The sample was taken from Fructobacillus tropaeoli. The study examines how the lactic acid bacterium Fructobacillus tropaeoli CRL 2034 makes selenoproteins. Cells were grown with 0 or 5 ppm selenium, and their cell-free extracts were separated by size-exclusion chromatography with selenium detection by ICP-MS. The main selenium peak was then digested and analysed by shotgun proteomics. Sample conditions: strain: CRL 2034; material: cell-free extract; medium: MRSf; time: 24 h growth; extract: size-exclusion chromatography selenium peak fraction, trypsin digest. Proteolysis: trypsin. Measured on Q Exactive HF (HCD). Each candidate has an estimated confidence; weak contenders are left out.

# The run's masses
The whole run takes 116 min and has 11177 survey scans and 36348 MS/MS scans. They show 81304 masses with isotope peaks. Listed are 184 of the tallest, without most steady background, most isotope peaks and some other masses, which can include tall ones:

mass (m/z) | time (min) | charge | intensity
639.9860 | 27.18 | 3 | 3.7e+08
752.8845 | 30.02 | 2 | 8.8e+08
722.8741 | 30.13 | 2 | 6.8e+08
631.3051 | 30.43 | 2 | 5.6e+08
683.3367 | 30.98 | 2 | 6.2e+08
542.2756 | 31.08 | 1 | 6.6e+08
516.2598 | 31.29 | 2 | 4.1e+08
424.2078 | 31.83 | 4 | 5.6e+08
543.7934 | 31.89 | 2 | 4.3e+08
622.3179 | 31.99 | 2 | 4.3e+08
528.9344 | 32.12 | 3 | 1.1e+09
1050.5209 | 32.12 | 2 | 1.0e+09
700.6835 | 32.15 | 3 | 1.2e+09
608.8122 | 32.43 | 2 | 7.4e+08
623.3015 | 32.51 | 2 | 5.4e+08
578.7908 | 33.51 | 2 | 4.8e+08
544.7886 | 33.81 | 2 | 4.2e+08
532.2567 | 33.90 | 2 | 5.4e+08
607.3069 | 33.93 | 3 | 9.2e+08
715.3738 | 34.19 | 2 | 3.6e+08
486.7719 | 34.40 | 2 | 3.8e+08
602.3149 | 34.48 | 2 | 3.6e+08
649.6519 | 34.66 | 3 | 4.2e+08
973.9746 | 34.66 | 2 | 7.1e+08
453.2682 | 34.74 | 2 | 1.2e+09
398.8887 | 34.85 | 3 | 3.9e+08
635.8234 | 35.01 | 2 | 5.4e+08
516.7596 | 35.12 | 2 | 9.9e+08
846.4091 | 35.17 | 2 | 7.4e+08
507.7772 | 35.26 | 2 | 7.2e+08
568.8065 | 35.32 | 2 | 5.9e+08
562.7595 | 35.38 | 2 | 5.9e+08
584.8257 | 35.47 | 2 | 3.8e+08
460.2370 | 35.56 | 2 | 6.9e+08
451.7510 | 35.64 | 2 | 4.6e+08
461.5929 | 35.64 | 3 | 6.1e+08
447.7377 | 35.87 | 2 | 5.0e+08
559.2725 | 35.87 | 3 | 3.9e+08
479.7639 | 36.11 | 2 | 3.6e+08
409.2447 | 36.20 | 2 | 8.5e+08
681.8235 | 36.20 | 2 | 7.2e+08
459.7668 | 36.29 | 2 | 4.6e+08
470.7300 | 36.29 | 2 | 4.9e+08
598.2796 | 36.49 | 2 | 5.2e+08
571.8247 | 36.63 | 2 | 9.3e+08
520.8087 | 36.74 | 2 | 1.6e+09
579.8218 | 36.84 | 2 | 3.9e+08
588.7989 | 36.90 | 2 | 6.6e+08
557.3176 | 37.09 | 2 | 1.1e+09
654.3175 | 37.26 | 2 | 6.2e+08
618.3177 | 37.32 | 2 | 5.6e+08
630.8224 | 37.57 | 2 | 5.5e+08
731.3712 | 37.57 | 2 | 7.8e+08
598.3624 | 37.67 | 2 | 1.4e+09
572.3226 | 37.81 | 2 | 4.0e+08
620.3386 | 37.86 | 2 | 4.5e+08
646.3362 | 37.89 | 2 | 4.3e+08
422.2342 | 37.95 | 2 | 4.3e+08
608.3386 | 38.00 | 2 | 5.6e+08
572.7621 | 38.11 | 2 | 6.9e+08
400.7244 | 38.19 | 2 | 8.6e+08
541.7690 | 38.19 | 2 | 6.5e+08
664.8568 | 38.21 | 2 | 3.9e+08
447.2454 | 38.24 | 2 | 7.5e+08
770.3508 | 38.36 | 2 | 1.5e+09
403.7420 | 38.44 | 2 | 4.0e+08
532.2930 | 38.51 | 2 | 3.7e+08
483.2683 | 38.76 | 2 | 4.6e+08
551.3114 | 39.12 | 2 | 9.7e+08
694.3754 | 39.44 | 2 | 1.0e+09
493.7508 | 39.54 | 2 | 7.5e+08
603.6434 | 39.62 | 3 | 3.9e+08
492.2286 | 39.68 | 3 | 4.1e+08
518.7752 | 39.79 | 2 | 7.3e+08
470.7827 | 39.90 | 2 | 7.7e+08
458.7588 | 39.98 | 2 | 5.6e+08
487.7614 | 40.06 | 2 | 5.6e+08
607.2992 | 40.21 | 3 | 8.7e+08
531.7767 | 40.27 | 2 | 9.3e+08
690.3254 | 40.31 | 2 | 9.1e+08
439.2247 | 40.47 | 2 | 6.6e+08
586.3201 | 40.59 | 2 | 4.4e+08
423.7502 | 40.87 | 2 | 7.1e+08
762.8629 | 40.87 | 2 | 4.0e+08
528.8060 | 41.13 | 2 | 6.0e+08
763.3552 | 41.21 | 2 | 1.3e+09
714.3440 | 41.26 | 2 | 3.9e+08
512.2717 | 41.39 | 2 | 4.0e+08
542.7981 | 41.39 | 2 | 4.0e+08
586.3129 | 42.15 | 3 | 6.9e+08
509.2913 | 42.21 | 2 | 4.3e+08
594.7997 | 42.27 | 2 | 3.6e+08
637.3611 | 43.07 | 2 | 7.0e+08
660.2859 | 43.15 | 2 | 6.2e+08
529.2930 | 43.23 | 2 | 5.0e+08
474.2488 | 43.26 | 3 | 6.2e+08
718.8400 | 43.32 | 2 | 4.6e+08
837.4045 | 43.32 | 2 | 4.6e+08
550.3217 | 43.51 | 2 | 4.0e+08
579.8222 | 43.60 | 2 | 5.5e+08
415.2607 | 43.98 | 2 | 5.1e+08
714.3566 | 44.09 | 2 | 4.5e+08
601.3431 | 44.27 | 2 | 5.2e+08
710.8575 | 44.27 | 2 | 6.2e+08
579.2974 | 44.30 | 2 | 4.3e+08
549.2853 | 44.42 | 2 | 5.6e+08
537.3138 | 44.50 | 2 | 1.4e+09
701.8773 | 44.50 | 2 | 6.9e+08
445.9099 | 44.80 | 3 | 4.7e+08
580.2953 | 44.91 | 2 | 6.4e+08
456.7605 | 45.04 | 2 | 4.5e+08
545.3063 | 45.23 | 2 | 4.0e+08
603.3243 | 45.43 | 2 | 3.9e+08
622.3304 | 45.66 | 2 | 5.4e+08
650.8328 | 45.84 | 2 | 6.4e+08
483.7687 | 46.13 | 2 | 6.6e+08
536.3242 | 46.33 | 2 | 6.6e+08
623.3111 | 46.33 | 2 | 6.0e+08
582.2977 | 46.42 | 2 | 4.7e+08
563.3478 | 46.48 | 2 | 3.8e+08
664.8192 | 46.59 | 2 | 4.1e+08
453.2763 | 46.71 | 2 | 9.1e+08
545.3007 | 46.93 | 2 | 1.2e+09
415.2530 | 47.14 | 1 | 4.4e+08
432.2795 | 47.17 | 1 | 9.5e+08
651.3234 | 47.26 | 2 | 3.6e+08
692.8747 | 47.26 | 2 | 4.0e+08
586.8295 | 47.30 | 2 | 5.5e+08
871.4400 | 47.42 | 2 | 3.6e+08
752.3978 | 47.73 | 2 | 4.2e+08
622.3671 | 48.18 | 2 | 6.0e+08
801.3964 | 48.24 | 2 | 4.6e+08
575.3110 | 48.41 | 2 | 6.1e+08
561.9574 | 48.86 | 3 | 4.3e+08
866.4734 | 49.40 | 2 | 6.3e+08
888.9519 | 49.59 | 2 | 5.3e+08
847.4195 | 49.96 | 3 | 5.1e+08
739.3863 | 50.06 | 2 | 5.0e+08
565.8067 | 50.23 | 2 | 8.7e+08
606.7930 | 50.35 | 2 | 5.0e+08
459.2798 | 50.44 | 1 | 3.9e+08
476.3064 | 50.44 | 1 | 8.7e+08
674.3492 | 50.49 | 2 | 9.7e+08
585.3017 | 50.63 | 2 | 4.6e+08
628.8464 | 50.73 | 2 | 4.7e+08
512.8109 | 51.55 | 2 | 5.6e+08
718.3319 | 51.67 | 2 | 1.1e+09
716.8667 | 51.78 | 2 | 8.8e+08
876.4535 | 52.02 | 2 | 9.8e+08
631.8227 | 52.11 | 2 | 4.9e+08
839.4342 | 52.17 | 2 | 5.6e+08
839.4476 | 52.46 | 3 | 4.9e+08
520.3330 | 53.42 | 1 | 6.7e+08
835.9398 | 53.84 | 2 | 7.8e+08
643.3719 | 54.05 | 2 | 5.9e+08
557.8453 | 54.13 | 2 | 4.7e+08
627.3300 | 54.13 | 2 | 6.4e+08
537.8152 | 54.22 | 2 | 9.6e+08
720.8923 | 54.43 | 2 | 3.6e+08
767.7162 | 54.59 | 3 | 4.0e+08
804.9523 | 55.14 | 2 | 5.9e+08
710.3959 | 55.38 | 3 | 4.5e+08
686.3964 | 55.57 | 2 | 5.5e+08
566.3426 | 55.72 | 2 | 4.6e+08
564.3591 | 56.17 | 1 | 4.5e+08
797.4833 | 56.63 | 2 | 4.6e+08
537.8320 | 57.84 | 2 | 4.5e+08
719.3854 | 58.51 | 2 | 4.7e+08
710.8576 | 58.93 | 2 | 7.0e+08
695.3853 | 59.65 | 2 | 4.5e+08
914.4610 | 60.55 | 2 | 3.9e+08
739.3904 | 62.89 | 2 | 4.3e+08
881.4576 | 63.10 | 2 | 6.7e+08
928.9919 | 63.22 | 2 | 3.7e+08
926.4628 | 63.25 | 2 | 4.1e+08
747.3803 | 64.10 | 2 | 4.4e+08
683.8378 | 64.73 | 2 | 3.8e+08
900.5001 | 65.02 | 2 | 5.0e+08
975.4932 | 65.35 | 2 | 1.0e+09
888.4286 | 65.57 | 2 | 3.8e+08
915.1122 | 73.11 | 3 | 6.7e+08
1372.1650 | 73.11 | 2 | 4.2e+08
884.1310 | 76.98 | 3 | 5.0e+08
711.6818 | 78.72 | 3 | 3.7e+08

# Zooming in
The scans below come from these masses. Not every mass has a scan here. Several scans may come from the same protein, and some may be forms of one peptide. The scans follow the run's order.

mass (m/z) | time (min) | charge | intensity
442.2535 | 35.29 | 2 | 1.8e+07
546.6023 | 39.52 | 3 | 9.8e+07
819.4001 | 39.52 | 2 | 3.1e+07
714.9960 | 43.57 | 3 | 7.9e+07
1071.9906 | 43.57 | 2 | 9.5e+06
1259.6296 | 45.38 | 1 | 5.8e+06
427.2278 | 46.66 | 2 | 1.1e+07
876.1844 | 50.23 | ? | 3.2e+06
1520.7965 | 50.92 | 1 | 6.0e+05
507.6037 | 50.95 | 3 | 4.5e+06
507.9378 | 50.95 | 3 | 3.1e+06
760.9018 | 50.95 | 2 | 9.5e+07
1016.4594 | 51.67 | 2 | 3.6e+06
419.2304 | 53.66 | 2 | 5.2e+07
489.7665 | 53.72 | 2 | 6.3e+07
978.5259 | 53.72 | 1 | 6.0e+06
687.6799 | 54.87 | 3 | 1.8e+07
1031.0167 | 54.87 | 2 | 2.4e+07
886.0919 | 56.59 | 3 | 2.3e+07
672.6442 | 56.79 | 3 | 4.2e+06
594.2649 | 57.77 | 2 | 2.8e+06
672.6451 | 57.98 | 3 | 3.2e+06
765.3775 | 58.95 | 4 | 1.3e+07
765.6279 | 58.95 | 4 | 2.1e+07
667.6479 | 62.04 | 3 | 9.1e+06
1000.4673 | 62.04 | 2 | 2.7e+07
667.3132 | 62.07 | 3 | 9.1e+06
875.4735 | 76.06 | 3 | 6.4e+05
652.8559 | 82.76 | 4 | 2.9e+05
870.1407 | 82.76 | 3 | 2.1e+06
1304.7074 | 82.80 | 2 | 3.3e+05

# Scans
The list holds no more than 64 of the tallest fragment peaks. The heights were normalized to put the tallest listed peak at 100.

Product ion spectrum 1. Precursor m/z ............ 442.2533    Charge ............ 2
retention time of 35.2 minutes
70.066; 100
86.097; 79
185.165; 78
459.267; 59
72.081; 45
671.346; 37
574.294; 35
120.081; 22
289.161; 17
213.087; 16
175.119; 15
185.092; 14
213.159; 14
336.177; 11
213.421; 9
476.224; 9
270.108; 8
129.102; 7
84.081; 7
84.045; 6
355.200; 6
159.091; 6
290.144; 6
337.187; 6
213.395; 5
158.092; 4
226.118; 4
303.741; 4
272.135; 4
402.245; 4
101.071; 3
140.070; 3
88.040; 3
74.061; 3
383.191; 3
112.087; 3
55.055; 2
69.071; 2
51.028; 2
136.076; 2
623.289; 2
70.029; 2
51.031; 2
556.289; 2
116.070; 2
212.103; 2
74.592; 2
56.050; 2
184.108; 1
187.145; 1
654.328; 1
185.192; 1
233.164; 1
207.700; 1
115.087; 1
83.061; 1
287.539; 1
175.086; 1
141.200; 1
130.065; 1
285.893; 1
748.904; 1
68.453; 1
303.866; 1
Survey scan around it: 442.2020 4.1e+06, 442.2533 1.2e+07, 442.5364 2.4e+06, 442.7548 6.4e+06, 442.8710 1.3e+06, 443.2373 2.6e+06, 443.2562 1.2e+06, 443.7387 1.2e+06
Leading candidate: VIPDGIGGR
ID confidence: high
Matched peaks:
y1	175.119
y3	289.161
y4	402.245
y5	459.267
y6	574.294
y7	671.346
y7^2	336.177
b2	213.159
y1-NH3	158.092
y3-NH3	272.135
y6-H2O	556.289
a2	185.165
int. PD-CO	185.092
int. PD	213.087
int. PDG	270.108
int. IPDG	383.191
immonium P	70.066
immonium V	72.081
immonium L/I	86.097
immonium D	88.040
immonium R-NH3	112.087

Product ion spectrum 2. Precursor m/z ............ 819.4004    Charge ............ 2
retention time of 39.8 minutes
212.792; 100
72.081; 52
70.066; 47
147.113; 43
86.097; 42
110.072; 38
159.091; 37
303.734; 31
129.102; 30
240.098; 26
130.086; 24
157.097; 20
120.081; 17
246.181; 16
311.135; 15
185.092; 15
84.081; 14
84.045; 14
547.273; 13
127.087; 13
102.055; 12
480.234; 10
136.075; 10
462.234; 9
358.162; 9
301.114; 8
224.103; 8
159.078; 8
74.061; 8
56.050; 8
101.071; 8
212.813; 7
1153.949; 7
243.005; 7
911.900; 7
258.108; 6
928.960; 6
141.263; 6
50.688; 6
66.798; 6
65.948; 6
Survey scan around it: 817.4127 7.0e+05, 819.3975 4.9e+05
Leading candidate: SPWHNELVQGDEVK
ID confidence: fairly high
Matched peaks:
y1	147.113
y2	246.181
y5	547.273
b2	185.092
y1-H2O	129.102
y1-NH3	130.086
a2	157.097
int. QGD	301.114
immonium P	70.066
immonium V	72.081
immonium E-H2O	84.045
immonium K-NH3	84.081
immonium L/I	86.097
immonium Q	101.071
immonium E	102.055
immonium H	110.072
immonium W	159.091

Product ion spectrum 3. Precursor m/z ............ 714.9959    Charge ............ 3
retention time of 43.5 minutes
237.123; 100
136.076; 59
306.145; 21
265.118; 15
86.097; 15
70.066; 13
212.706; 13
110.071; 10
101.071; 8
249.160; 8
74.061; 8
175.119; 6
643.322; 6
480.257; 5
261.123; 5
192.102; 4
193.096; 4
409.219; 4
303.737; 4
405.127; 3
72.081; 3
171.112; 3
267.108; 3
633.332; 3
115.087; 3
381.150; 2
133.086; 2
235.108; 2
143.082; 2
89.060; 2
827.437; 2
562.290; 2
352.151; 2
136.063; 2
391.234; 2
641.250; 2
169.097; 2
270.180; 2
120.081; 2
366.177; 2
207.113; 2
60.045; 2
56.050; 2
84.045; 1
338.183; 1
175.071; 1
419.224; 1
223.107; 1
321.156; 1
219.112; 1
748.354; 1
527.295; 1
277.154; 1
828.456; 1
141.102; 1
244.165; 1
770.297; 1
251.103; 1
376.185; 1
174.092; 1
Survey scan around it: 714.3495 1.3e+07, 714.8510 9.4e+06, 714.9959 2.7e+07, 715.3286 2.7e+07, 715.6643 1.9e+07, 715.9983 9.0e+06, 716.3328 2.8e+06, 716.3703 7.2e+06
Leading candidate: TYSSDDVHENPALAYAAYR
ID confidence: fairly high
Matched peaks:
y1	175.119
y2	338.183
y3	409.219
y4	480.257
y5	643.322
y7	827.437
b2	265.118
b3	352.151
y2-NH3	321.156
a1	74.061
a2	237.123
int. AA-CO	115.087
int. PA-CO	141.102
int. AA	143.082
int. PA	169.097
int. SS	175.071
int. AY-CO	207.113
int. YS-CO	223.107
int. AY	235.108
int. YS	251.103
int. HE	267.108
int. AYA	306.145
int. VHE	366.177
int. HEN	381.150
int. SSDD	405.127
immonium S	60.045
immonium P	70.066
immonium V	72.081
immonium E-H2O	84.045
immonium L/I	86.097
immonium H	110.071
immonium Y	136.076

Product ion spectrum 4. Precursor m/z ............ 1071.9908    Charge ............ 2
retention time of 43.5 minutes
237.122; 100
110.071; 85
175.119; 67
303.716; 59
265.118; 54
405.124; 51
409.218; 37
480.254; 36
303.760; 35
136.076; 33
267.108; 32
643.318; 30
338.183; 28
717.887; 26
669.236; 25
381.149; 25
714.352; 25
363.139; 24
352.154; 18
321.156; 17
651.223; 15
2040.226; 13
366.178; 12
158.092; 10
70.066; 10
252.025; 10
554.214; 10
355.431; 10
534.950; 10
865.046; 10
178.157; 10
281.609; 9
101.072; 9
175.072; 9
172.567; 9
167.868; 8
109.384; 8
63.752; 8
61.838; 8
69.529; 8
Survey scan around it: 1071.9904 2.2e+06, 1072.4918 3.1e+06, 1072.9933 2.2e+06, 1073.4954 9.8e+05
Same neutral mass as scan 3, in a different charge state and at about the same time. The peaks in common include scan 3's b2, b3, y1, y2, y3, y4 and y5.
Leading candidate: TYSSDDVHENPALAYAAYR
ID confidence: high
Matched peaks:
y1	175.119
y2	338.183
y3	409.218
y4	480.254
y5	643.318
y6	714.352
b2	265.118
b3	352.154
b5	554.214
b6	669.236
y1-NH3	158.092
y2-NH3	321.156
b6-H2O	651.223
a2	237.122
int. SS	175.072
int. HE	267.108
int. HEN-H2O	363.139
int. VHE	366.178
int. HEN	381.149
int. SSDD	405.124
immonium P	70.066
immonium H	110.071
immonium Y	136.076

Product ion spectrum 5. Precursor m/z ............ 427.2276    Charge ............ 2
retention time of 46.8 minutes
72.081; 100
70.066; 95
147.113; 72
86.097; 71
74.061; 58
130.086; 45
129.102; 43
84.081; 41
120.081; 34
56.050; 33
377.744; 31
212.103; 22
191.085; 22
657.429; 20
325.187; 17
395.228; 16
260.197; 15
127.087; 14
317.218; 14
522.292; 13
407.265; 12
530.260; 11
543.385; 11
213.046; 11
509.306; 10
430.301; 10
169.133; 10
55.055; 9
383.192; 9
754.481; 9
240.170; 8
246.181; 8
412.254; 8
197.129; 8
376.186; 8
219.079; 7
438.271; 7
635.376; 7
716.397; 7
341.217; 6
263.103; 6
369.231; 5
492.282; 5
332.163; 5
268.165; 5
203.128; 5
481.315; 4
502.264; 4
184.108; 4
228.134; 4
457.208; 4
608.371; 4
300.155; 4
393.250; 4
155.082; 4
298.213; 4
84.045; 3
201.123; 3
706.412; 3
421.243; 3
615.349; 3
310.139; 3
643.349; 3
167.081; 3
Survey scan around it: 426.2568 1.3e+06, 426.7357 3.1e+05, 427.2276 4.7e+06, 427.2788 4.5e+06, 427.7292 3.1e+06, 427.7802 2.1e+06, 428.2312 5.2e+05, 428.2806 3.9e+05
Leading candidate: M(+15.99)AIDFLK
ID confidence: high
Matched peaks:
y1	147.113
y2	260.197
y3	407.265
y4	522.292
y5	635.376
y6	706.412
b2	219.079
b3	332.163
y1-H2O	129.102
y1-NH3	130.086
b2-CH4SO	155.082
b3-CH4SO	268.165
b4-CH4SO	383.192
b5-CH4SO	530.260
b6-CH4SO	643.349
a2	191.085
precursor-CH4SO^2	395.228
int. AID	300.155
int. IDF	376.186
immonium K-NH3	84.081
immonium L/I	86.097
immonium F	120.081
Probable second peptide in the scan: VPNLLAVK [z=2] - b2 197.129, y2 246.181, y3 317.218, y4 430.301, y5 543.385, b6 608.371, y6 657.429, y7 754.481

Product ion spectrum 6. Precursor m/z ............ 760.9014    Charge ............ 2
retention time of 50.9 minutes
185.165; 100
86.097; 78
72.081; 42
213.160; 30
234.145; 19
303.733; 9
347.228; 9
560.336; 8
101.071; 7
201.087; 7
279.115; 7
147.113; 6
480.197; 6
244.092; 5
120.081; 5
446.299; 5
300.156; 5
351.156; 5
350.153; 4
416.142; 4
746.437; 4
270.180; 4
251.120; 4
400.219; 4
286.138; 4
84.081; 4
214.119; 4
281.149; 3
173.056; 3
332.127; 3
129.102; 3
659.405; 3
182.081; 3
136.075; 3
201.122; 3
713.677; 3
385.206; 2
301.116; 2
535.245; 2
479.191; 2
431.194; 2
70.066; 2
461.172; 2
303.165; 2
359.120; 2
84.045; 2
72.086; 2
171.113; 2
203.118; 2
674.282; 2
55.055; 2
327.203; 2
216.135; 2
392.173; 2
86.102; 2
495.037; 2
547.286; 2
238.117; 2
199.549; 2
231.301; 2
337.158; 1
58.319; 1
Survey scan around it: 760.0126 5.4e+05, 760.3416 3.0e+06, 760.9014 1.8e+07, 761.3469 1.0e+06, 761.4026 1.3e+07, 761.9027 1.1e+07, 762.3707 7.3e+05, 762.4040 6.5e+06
Leading candidate: VIGDQDFSVNVISK
ID confidence: high
Matched peaks:
y1	147.113
y2	234.145
y3	347.228
y4	446.299
y5	560.336
y6	659.405
y7	746.437
b2	213.160
b3	270.180
b4	385.206
y1-H2O	129.102
y2-H2O	216.135
a2	185.165
int. IG	171.113
int. GD	173.056
int. IS	201.122
int. VN	214.119
int. DQ	244.092
int. IGD	286.138
int. NVI	327.203
int. DQD	359.120
int. SVNV	400.219
int. GDQD	416.142
immonium V	72.081
immonium Q-NH3	84.045
immonium K-NH3	84.081
immonium L/I	86.097
immonium Q	101.071
immonium F	120.081

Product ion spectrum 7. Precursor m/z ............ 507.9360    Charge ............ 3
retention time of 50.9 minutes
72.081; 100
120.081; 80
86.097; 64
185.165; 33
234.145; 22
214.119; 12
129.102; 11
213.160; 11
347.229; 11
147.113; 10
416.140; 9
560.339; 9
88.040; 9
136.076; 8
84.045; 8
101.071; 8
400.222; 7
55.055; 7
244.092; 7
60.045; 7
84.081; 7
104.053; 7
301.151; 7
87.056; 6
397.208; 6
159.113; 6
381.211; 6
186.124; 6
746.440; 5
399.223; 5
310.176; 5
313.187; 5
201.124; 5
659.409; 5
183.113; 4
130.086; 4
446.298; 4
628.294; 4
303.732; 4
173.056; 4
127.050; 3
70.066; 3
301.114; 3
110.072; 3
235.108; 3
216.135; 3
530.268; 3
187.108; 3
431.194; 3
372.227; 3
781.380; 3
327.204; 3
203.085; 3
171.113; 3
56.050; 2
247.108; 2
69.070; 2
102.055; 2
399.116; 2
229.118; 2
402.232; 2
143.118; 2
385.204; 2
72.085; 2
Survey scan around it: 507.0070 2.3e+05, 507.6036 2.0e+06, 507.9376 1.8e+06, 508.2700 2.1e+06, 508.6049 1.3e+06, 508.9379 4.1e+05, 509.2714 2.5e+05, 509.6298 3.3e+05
Leading candidate: VIGDQDFSVNVISK via the M+1 peak
ID confidence: high
Matched peaks:
y1	147.113
y2	234.145
y3	347.229
y4	446.298
y5	560.339
y6	659.409
y7	746.440
b2	213.160
b4	385.204
b6	628.294
y1-H2O	129.102
y1-NH3	130.086
y2-H2O	216.135
a2	185.165
int. IG-CO	143.118
int. SV-CO	159.113
int. IG	171.113
int. GD	173.056
int. IS-H2O	183.113
int. VN-CO	186.124
int. SV	187.108
int. IS	201.124
int. VN	214.119
int. FS	235.108
int. DQ	244.092
int. GDQ	301.114
int. SVN	301.151
int. VNV	313.187
int. NVI	327.204
int. SVNV	400.222
int. GDQD	416.140
immonium S	60.045
immonium V	72.081
immonium Q-NH3	84.045
immonium K-NH3	84.081
immonium L/I	86.097
immonium N	87.056
immonium D	88.040
immonium Q	101.071
immonium F	120.081

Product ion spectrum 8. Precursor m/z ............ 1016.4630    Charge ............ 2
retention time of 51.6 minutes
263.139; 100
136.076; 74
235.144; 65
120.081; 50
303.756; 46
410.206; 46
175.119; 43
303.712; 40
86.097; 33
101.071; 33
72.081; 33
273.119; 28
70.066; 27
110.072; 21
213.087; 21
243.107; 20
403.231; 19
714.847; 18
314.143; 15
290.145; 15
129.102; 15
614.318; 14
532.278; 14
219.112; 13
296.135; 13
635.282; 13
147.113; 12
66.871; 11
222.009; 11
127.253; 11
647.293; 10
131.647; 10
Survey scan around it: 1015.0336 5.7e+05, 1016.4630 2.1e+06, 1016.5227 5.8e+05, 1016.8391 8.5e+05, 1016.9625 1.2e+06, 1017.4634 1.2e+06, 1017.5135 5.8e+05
Leading candidate: VYFAGNAM(+15.99)SPM(+15.99)ALDELDR
ID confidence: fairly high
Matched peaks:
y1	175.119
y2	290.145
y3	403.231
y4	532.278
y5	647.293
b2	263.139
b3	410.206
y2-NH3	273.119
b6-NH3	635.282
a2	235.144
int. FA	219.112
int. AGN	243.107
int. AGNA	314.143
immonium P	70.066
immonium V	72.081
immonium L/I	86.097
immonium F	120.081
immonium Y	136.076

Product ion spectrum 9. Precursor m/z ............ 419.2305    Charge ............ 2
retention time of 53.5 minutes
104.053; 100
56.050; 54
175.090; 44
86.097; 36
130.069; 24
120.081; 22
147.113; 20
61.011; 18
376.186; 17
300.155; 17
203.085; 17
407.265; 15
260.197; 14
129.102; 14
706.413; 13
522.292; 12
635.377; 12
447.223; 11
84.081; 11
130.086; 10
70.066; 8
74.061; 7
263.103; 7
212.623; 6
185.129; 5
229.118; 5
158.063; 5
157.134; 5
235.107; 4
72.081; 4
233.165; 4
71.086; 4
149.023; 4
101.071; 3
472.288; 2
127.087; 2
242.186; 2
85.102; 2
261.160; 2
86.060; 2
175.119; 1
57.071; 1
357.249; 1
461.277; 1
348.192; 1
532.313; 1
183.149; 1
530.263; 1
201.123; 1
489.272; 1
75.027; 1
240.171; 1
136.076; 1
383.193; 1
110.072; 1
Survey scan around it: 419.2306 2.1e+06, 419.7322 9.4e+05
Against scan 5, the neutral mass is about 15.99 Da lighter. Recurring here: scan 5's y1, y2, y3, y4, y5 and y6. Shifted by that mass: scan 5's b2 to 203.085.
Leading candidate: MAIDFLK
ID confidence: high
Matched peaks:
y1	147.113
y2	260.197
y3	407.265
y4	522.292
y5	635.377
y6	706.413
b2	203.085
y1-H2O	129.102
y1-NH3	130.086
y2-H2O	242.186
a2	175.090
int. AI-CO	157.134
int. AI	185.129
int. ID-CO	201.123
int. ID	229.118
int. FL-CO	233.165
int. DF-CO	235.107
int. FL	261.160
int. DF	263.103
int. AID	300.155
int. IDF	376.186
int. AIDF	447.223
int. IDFL	489.272
immonium K-NH3	84.081
immonium L/I	86.097
immonium M	104.053
immonium F	120.081

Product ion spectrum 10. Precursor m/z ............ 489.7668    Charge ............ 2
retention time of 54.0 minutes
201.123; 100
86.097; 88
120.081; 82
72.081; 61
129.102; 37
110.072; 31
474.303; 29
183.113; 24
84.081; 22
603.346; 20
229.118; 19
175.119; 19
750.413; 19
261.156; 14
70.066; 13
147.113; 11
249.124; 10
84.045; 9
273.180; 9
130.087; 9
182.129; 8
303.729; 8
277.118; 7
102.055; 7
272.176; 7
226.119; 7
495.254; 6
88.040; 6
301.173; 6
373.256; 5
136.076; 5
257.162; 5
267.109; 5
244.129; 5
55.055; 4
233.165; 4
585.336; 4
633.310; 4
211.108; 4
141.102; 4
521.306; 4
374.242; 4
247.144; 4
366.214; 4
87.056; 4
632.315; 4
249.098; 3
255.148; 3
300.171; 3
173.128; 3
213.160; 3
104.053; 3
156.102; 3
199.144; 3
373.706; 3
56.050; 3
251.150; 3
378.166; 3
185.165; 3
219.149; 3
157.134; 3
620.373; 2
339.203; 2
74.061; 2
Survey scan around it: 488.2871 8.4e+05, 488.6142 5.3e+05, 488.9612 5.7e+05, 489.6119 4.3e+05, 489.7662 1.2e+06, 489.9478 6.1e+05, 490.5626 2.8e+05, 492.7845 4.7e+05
Leading candidate: DLFETVVR
ID confidence: high
Matched peaks:
y1	175.119
y3	373.256
y4	474.303
y5	603.346
y6	750.413
b2	229.118
y2-NH3	257.162
y5-H2O	585.336
b2-H2O	211.108
a1	88.040
a2	201.123
int. VV	199.144
int. FE-CO	249.124
int. FE	277.118
int. FET	378.166
immonium V	72.081
immonium T	74.061
immonium E-H2O	84.045
immonium L/I	86.097
immonium E	102.055
immonium F	120.081

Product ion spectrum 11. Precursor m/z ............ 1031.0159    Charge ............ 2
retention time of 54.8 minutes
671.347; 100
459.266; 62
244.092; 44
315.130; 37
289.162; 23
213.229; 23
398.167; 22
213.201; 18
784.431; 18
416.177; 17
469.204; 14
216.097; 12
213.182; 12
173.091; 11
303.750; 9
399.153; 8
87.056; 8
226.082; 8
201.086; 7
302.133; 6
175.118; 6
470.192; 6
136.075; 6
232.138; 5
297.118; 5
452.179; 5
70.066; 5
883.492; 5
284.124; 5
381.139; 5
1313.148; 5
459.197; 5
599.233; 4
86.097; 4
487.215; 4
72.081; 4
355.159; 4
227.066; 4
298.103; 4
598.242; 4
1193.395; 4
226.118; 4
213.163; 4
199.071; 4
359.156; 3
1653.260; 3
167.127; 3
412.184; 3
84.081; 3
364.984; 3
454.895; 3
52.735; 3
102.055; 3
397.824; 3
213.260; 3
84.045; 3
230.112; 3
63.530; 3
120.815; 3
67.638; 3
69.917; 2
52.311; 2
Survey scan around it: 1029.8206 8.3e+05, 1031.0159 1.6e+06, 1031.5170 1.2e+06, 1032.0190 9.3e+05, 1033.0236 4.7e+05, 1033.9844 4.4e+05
Compared with scan 1, this peptide measures about 1177.53 Da heavier. Recurring here: that scan's y1, y3, y5 and y7.
Leading candidate: NEATAEGYQTLVIPDGIGGR
ID confidence: high
Matched peaks:
y1	175.118
y2	232.138
y3	289.162
y5	459.266
y7	671.347
y8	784.431
y9	883.492
b2	244.092
b3	315.130
b4	416.177
b5	487.215
b2-H2O	226.082
b2-NH3	227.066
b3-H2O	297.118
b3-NH3	298.103
b4-H2O	398.167
b4-NH3	399.153
b5-H2O	469.204
b5-NH3	470.192
b6-H2O	598.242
b6-NH3	599.233
a1	87.056
a2	216.097
int. AT	173.091
int. EA	201.086
int. QT	230.112
int. EAT-H2O	284.124
int. EAT	302.133
int. TAEG	359.156
immonium P	70.066
immonium V	72.081
immonium E-H2O	84.045
immonium L/I	86.097
immonium E	102.055
immonium Y	136.075

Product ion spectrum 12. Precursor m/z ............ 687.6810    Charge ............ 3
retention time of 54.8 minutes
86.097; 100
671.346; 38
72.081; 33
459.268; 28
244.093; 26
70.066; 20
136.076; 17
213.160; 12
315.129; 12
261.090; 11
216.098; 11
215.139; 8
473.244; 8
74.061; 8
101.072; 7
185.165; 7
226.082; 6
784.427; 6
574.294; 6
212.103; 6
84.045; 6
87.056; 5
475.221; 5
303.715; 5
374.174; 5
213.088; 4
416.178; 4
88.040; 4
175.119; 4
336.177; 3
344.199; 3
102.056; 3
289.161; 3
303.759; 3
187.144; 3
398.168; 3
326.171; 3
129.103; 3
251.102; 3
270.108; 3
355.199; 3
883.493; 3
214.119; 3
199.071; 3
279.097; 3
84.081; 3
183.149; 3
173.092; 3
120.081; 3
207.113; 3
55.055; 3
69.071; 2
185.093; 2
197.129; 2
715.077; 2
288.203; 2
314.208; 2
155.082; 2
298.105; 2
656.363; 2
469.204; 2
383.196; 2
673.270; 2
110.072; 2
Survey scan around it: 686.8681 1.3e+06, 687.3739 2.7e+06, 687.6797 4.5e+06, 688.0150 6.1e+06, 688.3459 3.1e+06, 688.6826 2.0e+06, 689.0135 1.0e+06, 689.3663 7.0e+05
The same neutral mass as scan 11, at another charge and at about the same time. Recurring here: scan 11's b3, b4, y1, y3, y5, y7, y8 and y9.
Leading candidate: NEATAEGYQTLVIPDGIGGR
ID confidence: high
Matched peaks:
y1	175.119
y3	289.161
y5	459.268
y6	574.294
y7	671.346
y7^2	336.177
y8	784.427
y9	883.493
b2	244.093
b3	315.129
b4	416.178
b2-H2O	226.082
b3-NH3	298.105
b4-H2O	398.168
b5-H2O	469.204
a1	87.056
a2	216.098
int. AT-H2O	155.082
int. AT	173.092
int. PD-CO	185.093
int. LV-CO	185.165
int. TL-CO	187.144
int. TL-H2O	197.129
int. PD	213.088
int. LV	213.160
int. TL	215.139
int. PDG	270.108
int. TLV	314.208
int. IPD	326.171
immonium P	70.066
immonium V	72.081
immonium T	74.061
immonium E-H2O	84.045
immonium L/I	86.097
immonium D	88.040
immonium Q	101.072
immonium E	102.056
immonium Y	136.076

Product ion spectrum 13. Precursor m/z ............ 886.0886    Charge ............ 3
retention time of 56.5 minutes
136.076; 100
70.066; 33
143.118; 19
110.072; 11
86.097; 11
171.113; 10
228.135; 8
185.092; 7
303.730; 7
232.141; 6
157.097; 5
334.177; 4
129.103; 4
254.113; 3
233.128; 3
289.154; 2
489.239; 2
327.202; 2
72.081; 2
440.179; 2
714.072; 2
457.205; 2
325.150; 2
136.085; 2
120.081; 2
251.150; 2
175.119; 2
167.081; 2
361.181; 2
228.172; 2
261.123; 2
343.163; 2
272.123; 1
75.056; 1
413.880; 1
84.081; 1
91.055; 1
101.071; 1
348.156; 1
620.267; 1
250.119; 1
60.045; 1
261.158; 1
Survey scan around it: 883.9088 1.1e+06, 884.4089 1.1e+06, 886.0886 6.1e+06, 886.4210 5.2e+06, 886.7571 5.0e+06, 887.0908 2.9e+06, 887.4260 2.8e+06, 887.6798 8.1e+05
Leading candidate: GIYPSSANYSTDLHSLGQYIQEGR
ID confidence: fairly high
Matched peaks:
y1	175.119
y2	232.141
y3	361.181
y4	489.239
b2	171.113
b3	334.177
a2	143.118
int. PS-CO	157.097
int. PS-H2O	167.081
int. PS	185.092
int. YP-CO	233.128
int. LH	251.150
int. PSS-H2O	254.113
int. YP	261.123
int. PSS	272.123
int. PSSA	343.163
int. YPS	348.156
int. PSSAN	457.205
int. PSSANY	620.267
immonium S	60.045
immonium P	70.066
immonium L/I	86.097
immonium Q	101.071
immonium H	110.072
immonium Y	136.076

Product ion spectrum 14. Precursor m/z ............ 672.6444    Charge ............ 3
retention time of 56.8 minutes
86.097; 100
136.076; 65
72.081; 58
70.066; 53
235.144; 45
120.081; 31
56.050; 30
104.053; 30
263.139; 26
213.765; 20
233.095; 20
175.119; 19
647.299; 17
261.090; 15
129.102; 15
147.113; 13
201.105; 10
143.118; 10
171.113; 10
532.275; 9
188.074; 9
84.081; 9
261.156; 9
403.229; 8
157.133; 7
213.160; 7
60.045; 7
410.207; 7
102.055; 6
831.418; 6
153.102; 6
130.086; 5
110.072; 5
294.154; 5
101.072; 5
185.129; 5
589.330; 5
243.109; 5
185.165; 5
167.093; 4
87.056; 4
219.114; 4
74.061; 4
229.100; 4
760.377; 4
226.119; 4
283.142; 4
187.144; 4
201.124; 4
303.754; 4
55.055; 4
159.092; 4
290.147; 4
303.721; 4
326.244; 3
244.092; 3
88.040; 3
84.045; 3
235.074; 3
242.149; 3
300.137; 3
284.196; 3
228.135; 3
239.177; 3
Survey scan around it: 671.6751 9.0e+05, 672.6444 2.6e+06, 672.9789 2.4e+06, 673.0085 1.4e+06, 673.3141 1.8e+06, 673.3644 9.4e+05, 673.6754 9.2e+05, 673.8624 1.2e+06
Relative to scan 8, this peptide measures about 16.00 Da lighter. The peaks in common include scan 8's b2, b3, y1, y2, y3, y4 and y5.
Leading candidate: VYFAGNAMSPM(+15.99)ALDELDR
ID confidence: low
Could also be: VYFAGNAM(+15.99)SPMALDELDR [low]
Positional isomers that this scan does not fully resolve.
Matched peaks for the leading candidate:
y1	175.119
y2	290.147
y3	403.229
y4	532.275
y5	647.299
y6	760.377
y7	831.418
b2	263.139
b3	410.207
a2	235.144
int. AL-CO	157.133
int. AL	185.129
int. FA	219.114
int. AGN	243.109
immonium S	60.045
immonium P	70.066
immonium V	72.081
immonium E-H2O	84.045
immonium L/I	86.097
immonium N	87.056
immonium D	88.040
immonium E	102.055
immonium M	104.053
immonium F	120.081
immonium Y	136.076

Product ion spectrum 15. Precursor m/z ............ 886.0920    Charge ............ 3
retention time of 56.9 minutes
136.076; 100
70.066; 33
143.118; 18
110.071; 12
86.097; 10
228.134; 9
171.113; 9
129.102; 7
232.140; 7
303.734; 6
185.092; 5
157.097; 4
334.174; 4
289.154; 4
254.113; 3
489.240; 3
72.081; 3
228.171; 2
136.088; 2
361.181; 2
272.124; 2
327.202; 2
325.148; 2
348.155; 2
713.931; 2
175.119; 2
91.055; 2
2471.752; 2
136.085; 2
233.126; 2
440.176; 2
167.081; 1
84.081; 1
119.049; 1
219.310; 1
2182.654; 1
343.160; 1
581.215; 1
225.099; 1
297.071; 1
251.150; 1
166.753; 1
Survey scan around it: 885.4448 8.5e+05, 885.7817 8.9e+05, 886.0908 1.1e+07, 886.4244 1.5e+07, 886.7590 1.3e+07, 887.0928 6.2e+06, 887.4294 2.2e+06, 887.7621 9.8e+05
Same precursor as scan 13 and at about the same time. Recurring here: scan 13's b2, b3, y1, y2, y3 and y4.
Leading candidate: GIYPSSANYSTDLHSLGQYIQEGR
ID confidence: fairly high
Matched peaks:
y1	175.119
y2	232.140
y3	361.181
y4	489.240
b2	171.113
b3	334.174
a2	143.118
int. PS-CO	157.097
int. PS-H2O	167.081
int. PS	185.092
int. HS	225.099
int. LH	251.150
int. PSS-H2O	254.113
int. PSS	272.124
int. PSSA	343.160
int. YPS	348.155
immonium P	70.066
immonium L/I	86.097
immonium H	110.071
immonium Y	136.076

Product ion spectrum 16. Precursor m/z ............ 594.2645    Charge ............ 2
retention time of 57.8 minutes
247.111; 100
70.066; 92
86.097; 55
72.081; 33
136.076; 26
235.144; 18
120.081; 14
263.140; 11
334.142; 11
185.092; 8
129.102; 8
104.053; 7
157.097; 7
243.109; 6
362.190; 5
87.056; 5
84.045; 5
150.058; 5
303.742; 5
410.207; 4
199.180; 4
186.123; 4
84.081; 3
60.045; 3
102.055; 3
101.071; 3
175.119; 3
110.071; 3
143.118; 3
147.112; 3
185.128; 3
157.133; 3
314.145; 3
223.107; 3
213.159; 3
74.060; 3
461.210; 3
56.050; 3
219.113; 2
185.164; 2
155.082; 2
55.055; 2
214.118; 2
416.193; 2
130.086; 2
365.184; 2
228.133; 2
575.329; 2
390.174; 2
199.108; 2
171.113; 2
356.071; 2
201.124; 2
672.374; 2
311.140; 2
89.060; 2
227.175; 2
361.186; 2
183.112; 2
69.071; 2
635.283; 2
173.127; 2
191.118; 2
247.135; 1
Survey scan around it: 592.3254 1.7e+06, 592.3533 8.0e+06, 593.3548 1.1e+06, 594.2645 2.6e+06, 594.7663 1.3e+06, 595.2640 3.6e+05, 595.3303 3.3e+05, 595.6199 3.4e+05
Leading candidate: VYFAGNAMSPM
ID confidence: fairly high
Matched peaks:
y1	150.058
y2	247.111
y3	334.142
b2	263.140
b3	410.207
b6-NH3	635.283
a2	235.144
int. SP-CO	157.097
int. SP	185.092
int. FA-CO	191.118
int. FA	219.113
int. AGN	243.109
int. YF	311.140
int. AGNA	314.145
int. FAGN	390.174
immonium S	60.045
immonium P	70.066
immonium V	72.081
immonium N	87.056
immonium M	104.053
immonium F	120.081
immonium Y	136.076

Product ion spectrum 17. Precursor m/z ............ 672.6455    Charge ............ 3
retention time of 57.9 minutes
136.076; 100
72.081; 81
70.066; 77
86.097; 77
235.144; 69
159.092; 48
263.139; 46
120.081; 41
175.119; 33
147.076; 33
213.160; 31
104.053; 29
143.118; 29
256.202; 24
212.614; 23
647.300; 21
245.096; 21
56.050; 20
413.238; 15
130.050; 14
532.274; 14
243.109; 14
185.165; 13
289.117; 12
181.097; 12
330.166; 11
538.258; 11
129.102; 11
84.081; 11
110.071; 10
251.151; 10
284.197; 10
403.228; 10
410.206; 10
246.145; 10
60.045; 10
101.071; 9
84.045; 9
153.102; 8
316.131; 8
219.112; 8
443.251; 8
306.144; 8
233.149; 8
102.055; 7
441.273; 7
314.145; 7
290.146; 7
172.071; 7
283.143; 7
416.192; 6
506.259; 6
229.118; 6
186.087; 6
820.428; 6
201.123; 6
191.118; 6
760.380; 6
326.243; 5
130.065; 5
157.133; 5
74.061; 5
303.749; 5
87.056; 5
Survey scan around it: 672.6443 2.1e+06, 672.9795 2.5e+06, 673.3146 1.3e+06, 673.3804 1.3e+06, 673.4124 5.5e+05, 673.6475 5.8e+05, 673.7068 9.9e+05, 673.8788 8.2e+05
Relative to scan 8, this peptide measures about 16.00 Da lighter. The peaks in common include that scan's b2, b3, y1, y2, y3, y4 and y5.
Leading candidate: VYFAGNAMSPM(+15.99)ALDELDR
ID confidence: low
Could also be: VYFAGNAM(+15.99)SPMALDELDR [low]
Positional isomers that this scan does not fully resolve.
Matched peaks for the leading candidate:
y1	175.119
y2	290.146
y3	403.228
y4	532.274
y5	647.300
y6	760.380
b2	263.139
b3	410.206
b5	538.258
a2	235.144
int. GN	172.071
int. NA	186.087
int. FA-CO	191.118
int. LD-CO	201.123
int. FA	219.112
int. LD	229.118
int. AGN	243.109
int. PM(+15.99)	245.096
int. AGNA	314.145
int. MSP	316.131
immonium S	60.045
immonium P	70.066
immonium V	72.081
immonium E-H2O	84.045
immonium L/I	86.097
immonium N	87.056
immonium E	102.055
immonium M	104.053
immonium F	120.081
immonium Y	136.076

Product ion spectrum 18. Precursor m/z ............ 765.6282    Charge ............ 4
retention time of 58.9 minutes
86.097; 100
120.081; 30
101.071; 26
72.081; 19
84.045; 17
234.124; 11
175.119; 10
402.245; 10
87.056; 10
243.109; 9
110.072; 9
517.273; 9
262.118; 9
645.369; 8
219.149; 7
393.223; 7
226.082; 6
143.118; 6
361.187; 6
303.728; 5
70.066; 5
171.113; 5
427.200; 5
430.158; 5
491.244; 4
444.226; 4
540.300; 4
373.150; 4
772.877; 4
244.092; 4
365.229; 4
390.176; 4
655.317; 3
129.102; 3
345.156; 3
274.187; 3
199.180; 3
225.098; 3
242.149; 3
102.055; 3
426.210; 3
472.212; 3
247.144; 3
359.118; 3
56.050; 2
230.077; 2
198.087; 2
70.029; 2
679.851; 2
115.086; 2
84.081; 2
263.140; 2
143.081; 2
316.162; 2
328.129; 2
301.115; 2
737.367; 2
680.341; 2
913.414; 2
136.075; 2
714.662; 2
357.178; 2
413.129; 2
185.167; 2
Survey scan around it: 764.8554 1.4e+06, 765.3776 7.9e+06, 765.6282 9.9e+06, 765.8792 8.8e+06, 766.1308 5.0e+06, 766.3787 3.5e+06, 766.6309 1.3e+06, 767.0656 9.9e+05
Leading candidate: AAIHFDSNGLQNFVADNELDEIKDQVR via the M+1 peak
ID confidence: high
Matched peaks:
y1	175.119
y2	274.187
y3	402.245
y4	517.273
y5	645.369
y11^2	679.851
y12^2	737.367
y13^2	772.877
b2	143.081
b4	393.223
b5	540.300
b6	655.317
b9	913.414
a2	115.086
a4	365.229
int. GL-CO	143.118
int. GL	171.113
int. FV-CO	219.149
int. NE-H2O	226.082
int. DN	230.077
int. NF-CO	234.124
int. LQ	242.149
int. QN	243.109
int. NE	244.092
int. FV	247.144
int. NF	262.118
int. ADN	301.115
int. NEL	357.178
int. DNE	359.118
int. NFV	361.187
int. QNF	390.176
int. ADNE	430.158
immonium V	72.081
immonium E-H2O	84.045
immonium K-NH3	84.081
immonium L/I	86.097
immonium N	87.056
immonium Q	101.071
immonium E	102.055
immonium H	110.072
immonium F	120.081

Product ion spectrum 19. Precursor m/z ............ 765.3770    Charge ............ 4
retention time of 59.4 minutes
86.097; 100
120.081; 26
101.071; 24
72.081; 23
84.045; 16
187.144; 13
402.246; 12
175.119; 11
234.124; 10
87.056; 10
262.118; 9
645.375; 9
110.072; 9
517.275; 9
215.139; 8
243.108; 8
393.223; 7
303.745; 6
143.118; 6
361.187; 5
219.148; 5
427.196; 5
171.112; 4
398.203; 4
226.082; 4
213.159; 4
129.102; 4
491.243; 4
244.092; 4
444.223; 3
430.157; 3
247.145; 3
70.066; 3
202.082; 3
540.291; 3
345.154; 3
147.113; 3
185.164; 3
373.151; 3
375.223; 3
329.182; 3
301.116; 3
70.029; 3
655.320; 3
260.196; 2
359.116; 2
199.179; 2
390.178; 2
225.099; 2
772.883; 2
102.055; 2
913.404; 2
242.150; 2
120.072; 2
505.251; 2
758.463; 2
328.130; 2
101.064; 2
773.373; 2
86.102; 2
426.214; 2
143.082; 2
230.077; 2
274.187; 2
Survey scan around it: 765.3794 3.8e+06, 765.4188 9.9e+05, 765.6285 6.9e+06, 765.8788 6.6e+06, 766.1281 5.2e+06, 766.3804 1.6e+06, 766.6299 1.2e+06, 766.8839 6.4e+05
Leading candidate: AAIHFDSNGLQNFVADNELDEIKDQVR
ID confidence: fairly high
Matched peaks:
y1	175.119
y2	274.187
y3	402.246
y4	517.275
y5	645.375
y6	758.463
y13^2	772.883
b2	143.082
b4	393.223
b5	540.291
b6	655.320
b9	913.404
int. GL-CO	143.118
int. GL	171.112
int. SN	202.082
int. FV-CO	219.148
int. NE-H2O	226.082
int. DN	230.077
int. NF-CO	234.124
int. LQ	242.150
int. QN	243.108
int. NE	244.092
int. FV	247.145
int. NF	262.118
int. ADN	301.116
int. NFV	361.187
int. QNF	390.178
int. ADNE	430.157
immonium V	72.081
immonium E-H2O	84.045
immonium L/I	86.097
immonium N	87.056
immonium Q	101.071
immonium E	102.055
immonium H	110.072
immonium F	120.081

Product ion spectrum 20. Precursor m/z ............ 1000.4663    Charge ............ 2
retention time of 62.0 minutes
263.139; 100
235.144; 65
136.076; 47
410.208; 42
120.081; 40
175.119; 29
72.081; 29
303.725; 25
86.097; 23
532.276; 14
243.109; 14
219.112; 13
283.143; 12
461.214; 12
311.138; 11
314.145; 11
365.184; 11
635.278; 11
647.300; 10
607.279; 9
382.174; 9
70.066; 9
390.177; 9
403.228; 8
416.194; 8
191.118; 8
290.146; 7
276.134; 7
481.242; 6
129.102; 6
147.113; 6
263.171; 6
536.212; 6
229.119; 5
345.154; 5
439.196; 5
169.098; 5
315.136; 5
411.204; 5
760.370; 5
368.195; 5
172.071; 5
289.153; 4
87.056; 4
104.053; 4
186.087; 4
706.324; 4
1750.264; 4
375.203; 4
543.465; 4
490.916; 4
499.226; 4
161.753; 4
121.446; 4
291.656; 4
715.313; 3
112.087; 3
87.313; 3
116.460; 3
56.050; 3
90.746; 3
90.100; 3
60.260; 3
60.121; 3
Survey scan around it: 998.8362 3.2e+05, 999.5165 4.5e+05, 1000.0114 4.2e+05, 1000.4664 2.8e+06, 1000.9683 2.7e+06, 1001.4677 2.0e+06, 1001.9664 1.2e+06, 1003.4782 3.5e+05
Against scan 8, this peptide measures about 31.99 Da lighter. Recurring here: that scan's b2, b3, y1, y2, y3, y4 and y5.
Leading candidate: VYFAGNAMSPMALDELDR
ID confidence: high
Matched peaks:
y1	175.119
y2	290.146
y3	403.228
y4	532.276
y5	647.300
b2	263.139
b3	410.208
b4	481.242
b6-NH3	635.278
b7-NH3	706.324
a2	235.144
int. GN	172.071
int. NA	186.087
int. FA-CO	191.118
int. FA	219.112
int. LD	229.119
int. AGN	243.109
int. FAG	276.134
int. YF-CO	283.143
int. YF	311.138
int. AGNA	314.145
int. YFA	382.174
int. FAGN	390.177
int. YFAG	439.196
immonium P	70.066
immonium V	72.081
immonium L/I	86.097
immonium N	87.056
immonium M	104.053
immonium R-NH3	112.087
immonium F	120.081
immonium Y	136.076

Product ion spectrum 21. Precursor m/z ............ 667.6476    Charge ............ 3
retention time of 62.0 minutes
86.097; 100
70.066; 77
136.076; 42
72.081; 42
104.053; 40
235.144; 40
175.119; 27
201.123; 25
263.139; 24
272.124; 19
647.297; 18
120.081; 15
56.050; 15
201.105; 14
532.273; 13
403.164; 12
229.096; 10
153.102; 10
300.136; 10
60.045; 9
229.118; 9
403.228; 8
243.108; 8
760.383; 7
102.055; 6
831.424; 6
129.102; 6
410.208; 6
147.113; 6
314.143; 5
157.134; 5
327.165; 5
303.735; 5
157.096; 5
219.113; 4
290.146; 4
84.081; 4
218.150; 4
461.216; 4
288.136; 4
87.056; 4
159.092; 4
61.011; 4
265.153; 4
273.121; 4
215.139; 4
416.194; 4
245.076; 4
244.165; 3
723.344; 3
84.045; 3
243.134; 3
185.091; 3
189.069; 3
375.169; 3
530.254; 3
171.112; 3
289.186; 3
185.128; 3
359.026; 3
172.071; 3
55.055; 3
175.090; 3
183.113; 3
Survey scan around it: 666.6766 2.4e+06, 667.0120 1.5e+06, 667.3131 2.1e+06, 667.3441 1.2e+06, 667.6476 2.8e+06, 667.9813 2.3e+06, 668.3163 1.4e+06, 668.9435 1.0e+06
Leading candidate: VYFAGNAMSPMALDELDR via the M+1 peak
ID confidence: high
Matched peaks:
y1	175.119
y2	290.146
y3	403.228
y4	532.273
y5	647.297
y6	760.383
y7	831.424
y9^2	530.254
b2	263.139
b3	410.208
b7	723.344
y2-NH3	273.121
a2	235.144
int. SP-CO	157.096
int. AL-CO	157.134
int. GN	172.071
int. SP	185.091
int. AL	185.128
int. LD-CO	201.123
int. EL-CO	215.139
int. FA	219.113
int. LD	229.118
int. AGN	243.108
int. EL	243.134
int. DE	245.076
int. PMA	300.136
int. AGNA	314.143
immonium S	60.045
immonium P	70.066
immonium V	72.081
immonium E-H2O	84.045
immonium L/I	86.097
immonium N	87.056
immonium E	102.055
immonium M	104.053
immonium F	120.081
immonium Y	136.076

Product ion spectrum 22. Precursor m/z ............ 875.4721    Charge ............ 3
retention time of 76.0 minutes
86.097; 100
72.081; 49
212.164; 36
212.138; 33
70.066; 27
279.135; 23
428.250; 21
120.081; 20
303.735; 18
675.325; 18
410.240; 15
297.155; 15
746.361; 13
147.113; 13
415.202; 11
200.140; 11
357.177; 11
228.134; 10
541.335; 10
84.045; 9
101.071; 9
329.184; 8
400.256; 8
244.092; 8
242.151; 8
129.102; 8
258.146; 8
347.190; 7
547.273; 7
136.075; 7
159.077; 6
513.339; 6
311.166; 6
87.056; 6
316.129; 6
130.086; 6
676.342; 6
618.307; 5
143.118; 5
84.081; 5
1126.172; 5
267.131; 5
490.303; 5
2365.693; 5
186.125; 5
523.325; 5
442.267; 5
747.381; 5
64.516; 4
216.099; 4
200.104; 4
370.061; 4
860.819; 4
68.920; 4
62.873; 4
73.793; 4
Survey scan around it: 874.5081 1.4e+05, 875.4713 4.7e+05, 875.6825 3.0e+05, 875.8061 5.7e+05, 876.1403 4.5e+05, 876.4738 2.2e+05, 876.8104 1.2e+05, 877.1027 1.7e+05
Leading candidate: SAVGLLPM(+15.99)AVAGINIENVLAGAAEAEK
ID confidence: fairly high
Matched peaks:
y1	147.113
y3	347.190
y5	547.273
y6	618.307
y7	675.325
y8	746.361
b2	159.077
b3	258.146
b5	428.250
b6	541.335
y1-H2O	129.102
y1-NH3	130.086
y3-H2O	329.184
b4-H2O	297.155
b5-H2O	410.240
b6-H2O	523.325
a5	400.256
a6	513.339
int. AGA	200.104
int. IN-CO	200.140
int. EN-CO	216.099
int. IN	228.134
int. AVA	242.151
int. EN	244.092
int. NIE	357.177
int. PM(+15.99)AV	415.202
immonium P	70.066
immonium V	72.081
immonium E-H2O	84.045
immonium K-NH3	84.081
immonium L/I	86.097
immonium N	87.056

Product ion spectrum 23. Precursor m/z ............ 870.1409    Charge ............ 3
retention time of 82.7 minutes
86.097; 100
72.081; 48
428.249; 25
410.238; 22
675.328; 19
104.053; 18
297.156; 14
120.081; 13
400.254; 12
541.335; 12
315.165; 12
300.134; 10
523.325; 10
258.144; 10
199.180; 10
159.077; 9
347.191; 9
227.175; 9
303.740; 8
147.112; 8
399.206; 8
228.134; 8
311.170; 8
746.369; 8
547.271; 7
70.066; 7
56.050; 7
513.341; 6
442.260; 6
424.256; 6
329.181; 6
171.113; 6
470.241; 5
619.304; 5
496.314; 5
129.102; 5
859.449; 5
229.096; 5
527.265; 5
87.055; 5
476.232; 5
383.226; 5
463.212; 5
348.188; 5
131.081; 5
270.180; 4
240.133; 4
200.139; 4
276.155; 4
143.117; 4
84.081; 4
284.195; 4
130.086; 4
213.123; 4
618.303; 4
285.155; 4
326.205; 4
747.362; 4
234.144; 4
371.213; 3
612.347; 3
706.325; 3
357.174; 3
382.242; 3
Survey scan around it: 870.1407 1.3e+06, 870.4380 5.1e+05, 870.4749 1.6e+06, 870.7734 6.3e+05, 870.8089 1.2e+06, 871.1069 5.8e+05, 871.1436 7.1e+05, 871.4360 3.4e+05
Relative to scan 22, this peptide measures about 15.99 Da lighter. The peaks in common include that scan's b5, b6, y1, y3, y5, y6, y7 and y8.
Leading candidate: SAVGLLPMAVAGINIENVLAGAAEAEK
ID confidence: high
Matched peaks:
y1	147.112
y2	276.155
y3	347.191
y4	476.232
y5	547.271
y6	618.303
y7	675.328
y8	746.369
y9	859.449
b2	159.077
b3	258.144
b4	315.165
b5	428.249
b6	541.335
y1-H2O	129.102
y1-NH3	130.086
y3-H2O	329.181
b3-H2O	240.133
b4-H2O	297.156
b5-H2O	410.238
b6-H2O	523.325
a2	131.081
a5	400.254
a6	513.341
int. AV-CO	143.117
int. AV	171.113
int. LL-CO	199.180
int. IN-CO	200.139
int. LL	227.175
int. IN	228.134
int. VGL	270.180
int. GLL	284.195
int. GIN	285.155
int. PMA	300.134
int. NIE	357.174
int. PMAV	399.206
int. PMAVA	470.241
int. PMAVAG	527.265
immonium P	70.066
immonium V	72.081
immonium K-NH3	84.081
immonium L/I	86.097
immonium N	87.055
immonium M	104.053

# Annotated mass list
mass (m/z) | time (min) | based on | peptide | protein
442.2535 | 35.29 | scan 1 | VIPDGIGGR | pgi
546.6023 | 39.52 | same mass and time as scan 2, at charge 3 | SPWHNELVQGDEVK | pgi
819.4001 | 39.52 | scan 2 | SPWHNELVQGDEVK | pgi
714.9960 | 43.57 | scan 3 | TYSSDDVHENPALAYAAYR | pgi
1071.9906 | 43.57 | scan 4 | TYSSDDVHENPALAYAAYR | pgi
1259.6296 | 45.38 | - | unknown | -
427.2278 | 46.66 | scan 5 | M(+15.99)AIDFLK | pgi
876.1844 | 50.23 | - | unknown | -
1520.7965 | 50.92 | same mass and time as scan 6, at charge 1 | VIGDQDFSVNVISK | pgi
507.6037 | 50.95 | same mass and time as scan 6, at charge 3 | VIGDQDFSVNVISK | pgi
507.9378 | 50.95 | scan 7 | VIGDQDFSVNVISK via the M+1 peak | pgi
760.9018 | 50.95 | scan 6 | VIGDQDFSVNVISK | pgi
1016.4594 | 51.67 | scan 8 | VYFAGNAM(+15.99)SPM(+15.99)ALDELDR | pgi
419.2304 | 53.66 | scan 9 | MAIDFLK | pgi
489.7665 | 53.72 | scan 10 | DLFETVVR | pgi
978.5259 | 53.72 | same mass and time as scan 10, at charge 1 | DLFETVVR | pgi
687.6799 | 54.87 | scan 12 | NEATAEGYQTLVIPDGIGGR | pgi
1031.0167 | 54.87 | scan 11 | NEATAEGYQTLVIPDGIGGR | pgi
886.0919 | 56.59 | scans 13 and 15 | GIYPSSANYSTDLHSLGQYIQEGR | pgi
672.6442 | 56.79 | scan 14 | VYFAGNAMSPM(+15.99)ALDELDR (site uncertain) | pgi
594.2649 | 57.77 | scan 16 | VYFAGNAMSPM | pgi
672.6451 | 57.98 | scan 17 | VYFAGNAMSPM(+15.99)ALDELDR (site uncertain) | pgi
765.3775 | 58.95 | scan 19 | AAIHFDSNGLQNFVADNELDEIKDQVR | pgi
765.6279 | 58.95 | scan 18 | AAIHFDSNGLQNFVADNELDEIKDQVR via the M+1 peak | pgi
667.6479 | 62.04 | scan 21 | VYFAGNAMSPMALDELDR via the M+1 peak | pgi
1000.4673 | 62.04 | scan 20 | VYFAGNAMSPMALDELDR | pgi
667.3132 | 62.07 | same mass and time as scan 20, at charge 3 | VYFAGNAMSPMALDELDR | pgi
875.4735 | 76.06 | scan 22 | SAVGLLPM(+15.99)AVAGINIENVLAGAAEAEK | pgi
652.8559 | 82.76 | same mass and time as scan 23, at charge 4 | SAVGLLPMAVAGINIENVLAGAAEAEK | pgi
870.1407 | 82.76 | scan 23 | SAVGLLPMAVAGINIENVLAGAAEAEK | pgi
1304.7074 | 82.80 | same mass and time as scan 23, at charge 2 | SAVGLLPMAVAGINIENVLAGAAEAEK | pgi

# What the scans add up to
- Scans 1, 2, 3, 4, 5, 6, 7, 8, 9, 10, 11, 12, 13, 14, 15, 16, 17, 18, 19, 20, 21, 22 and 23: 12 peptides of Glucose-6-phosphate isomerase (pgi, A0ABM9N0D9). These scans cover residues 2-28, 90-142, 186-205, 210-255, 296-319 and 321-328 of its 447 residues.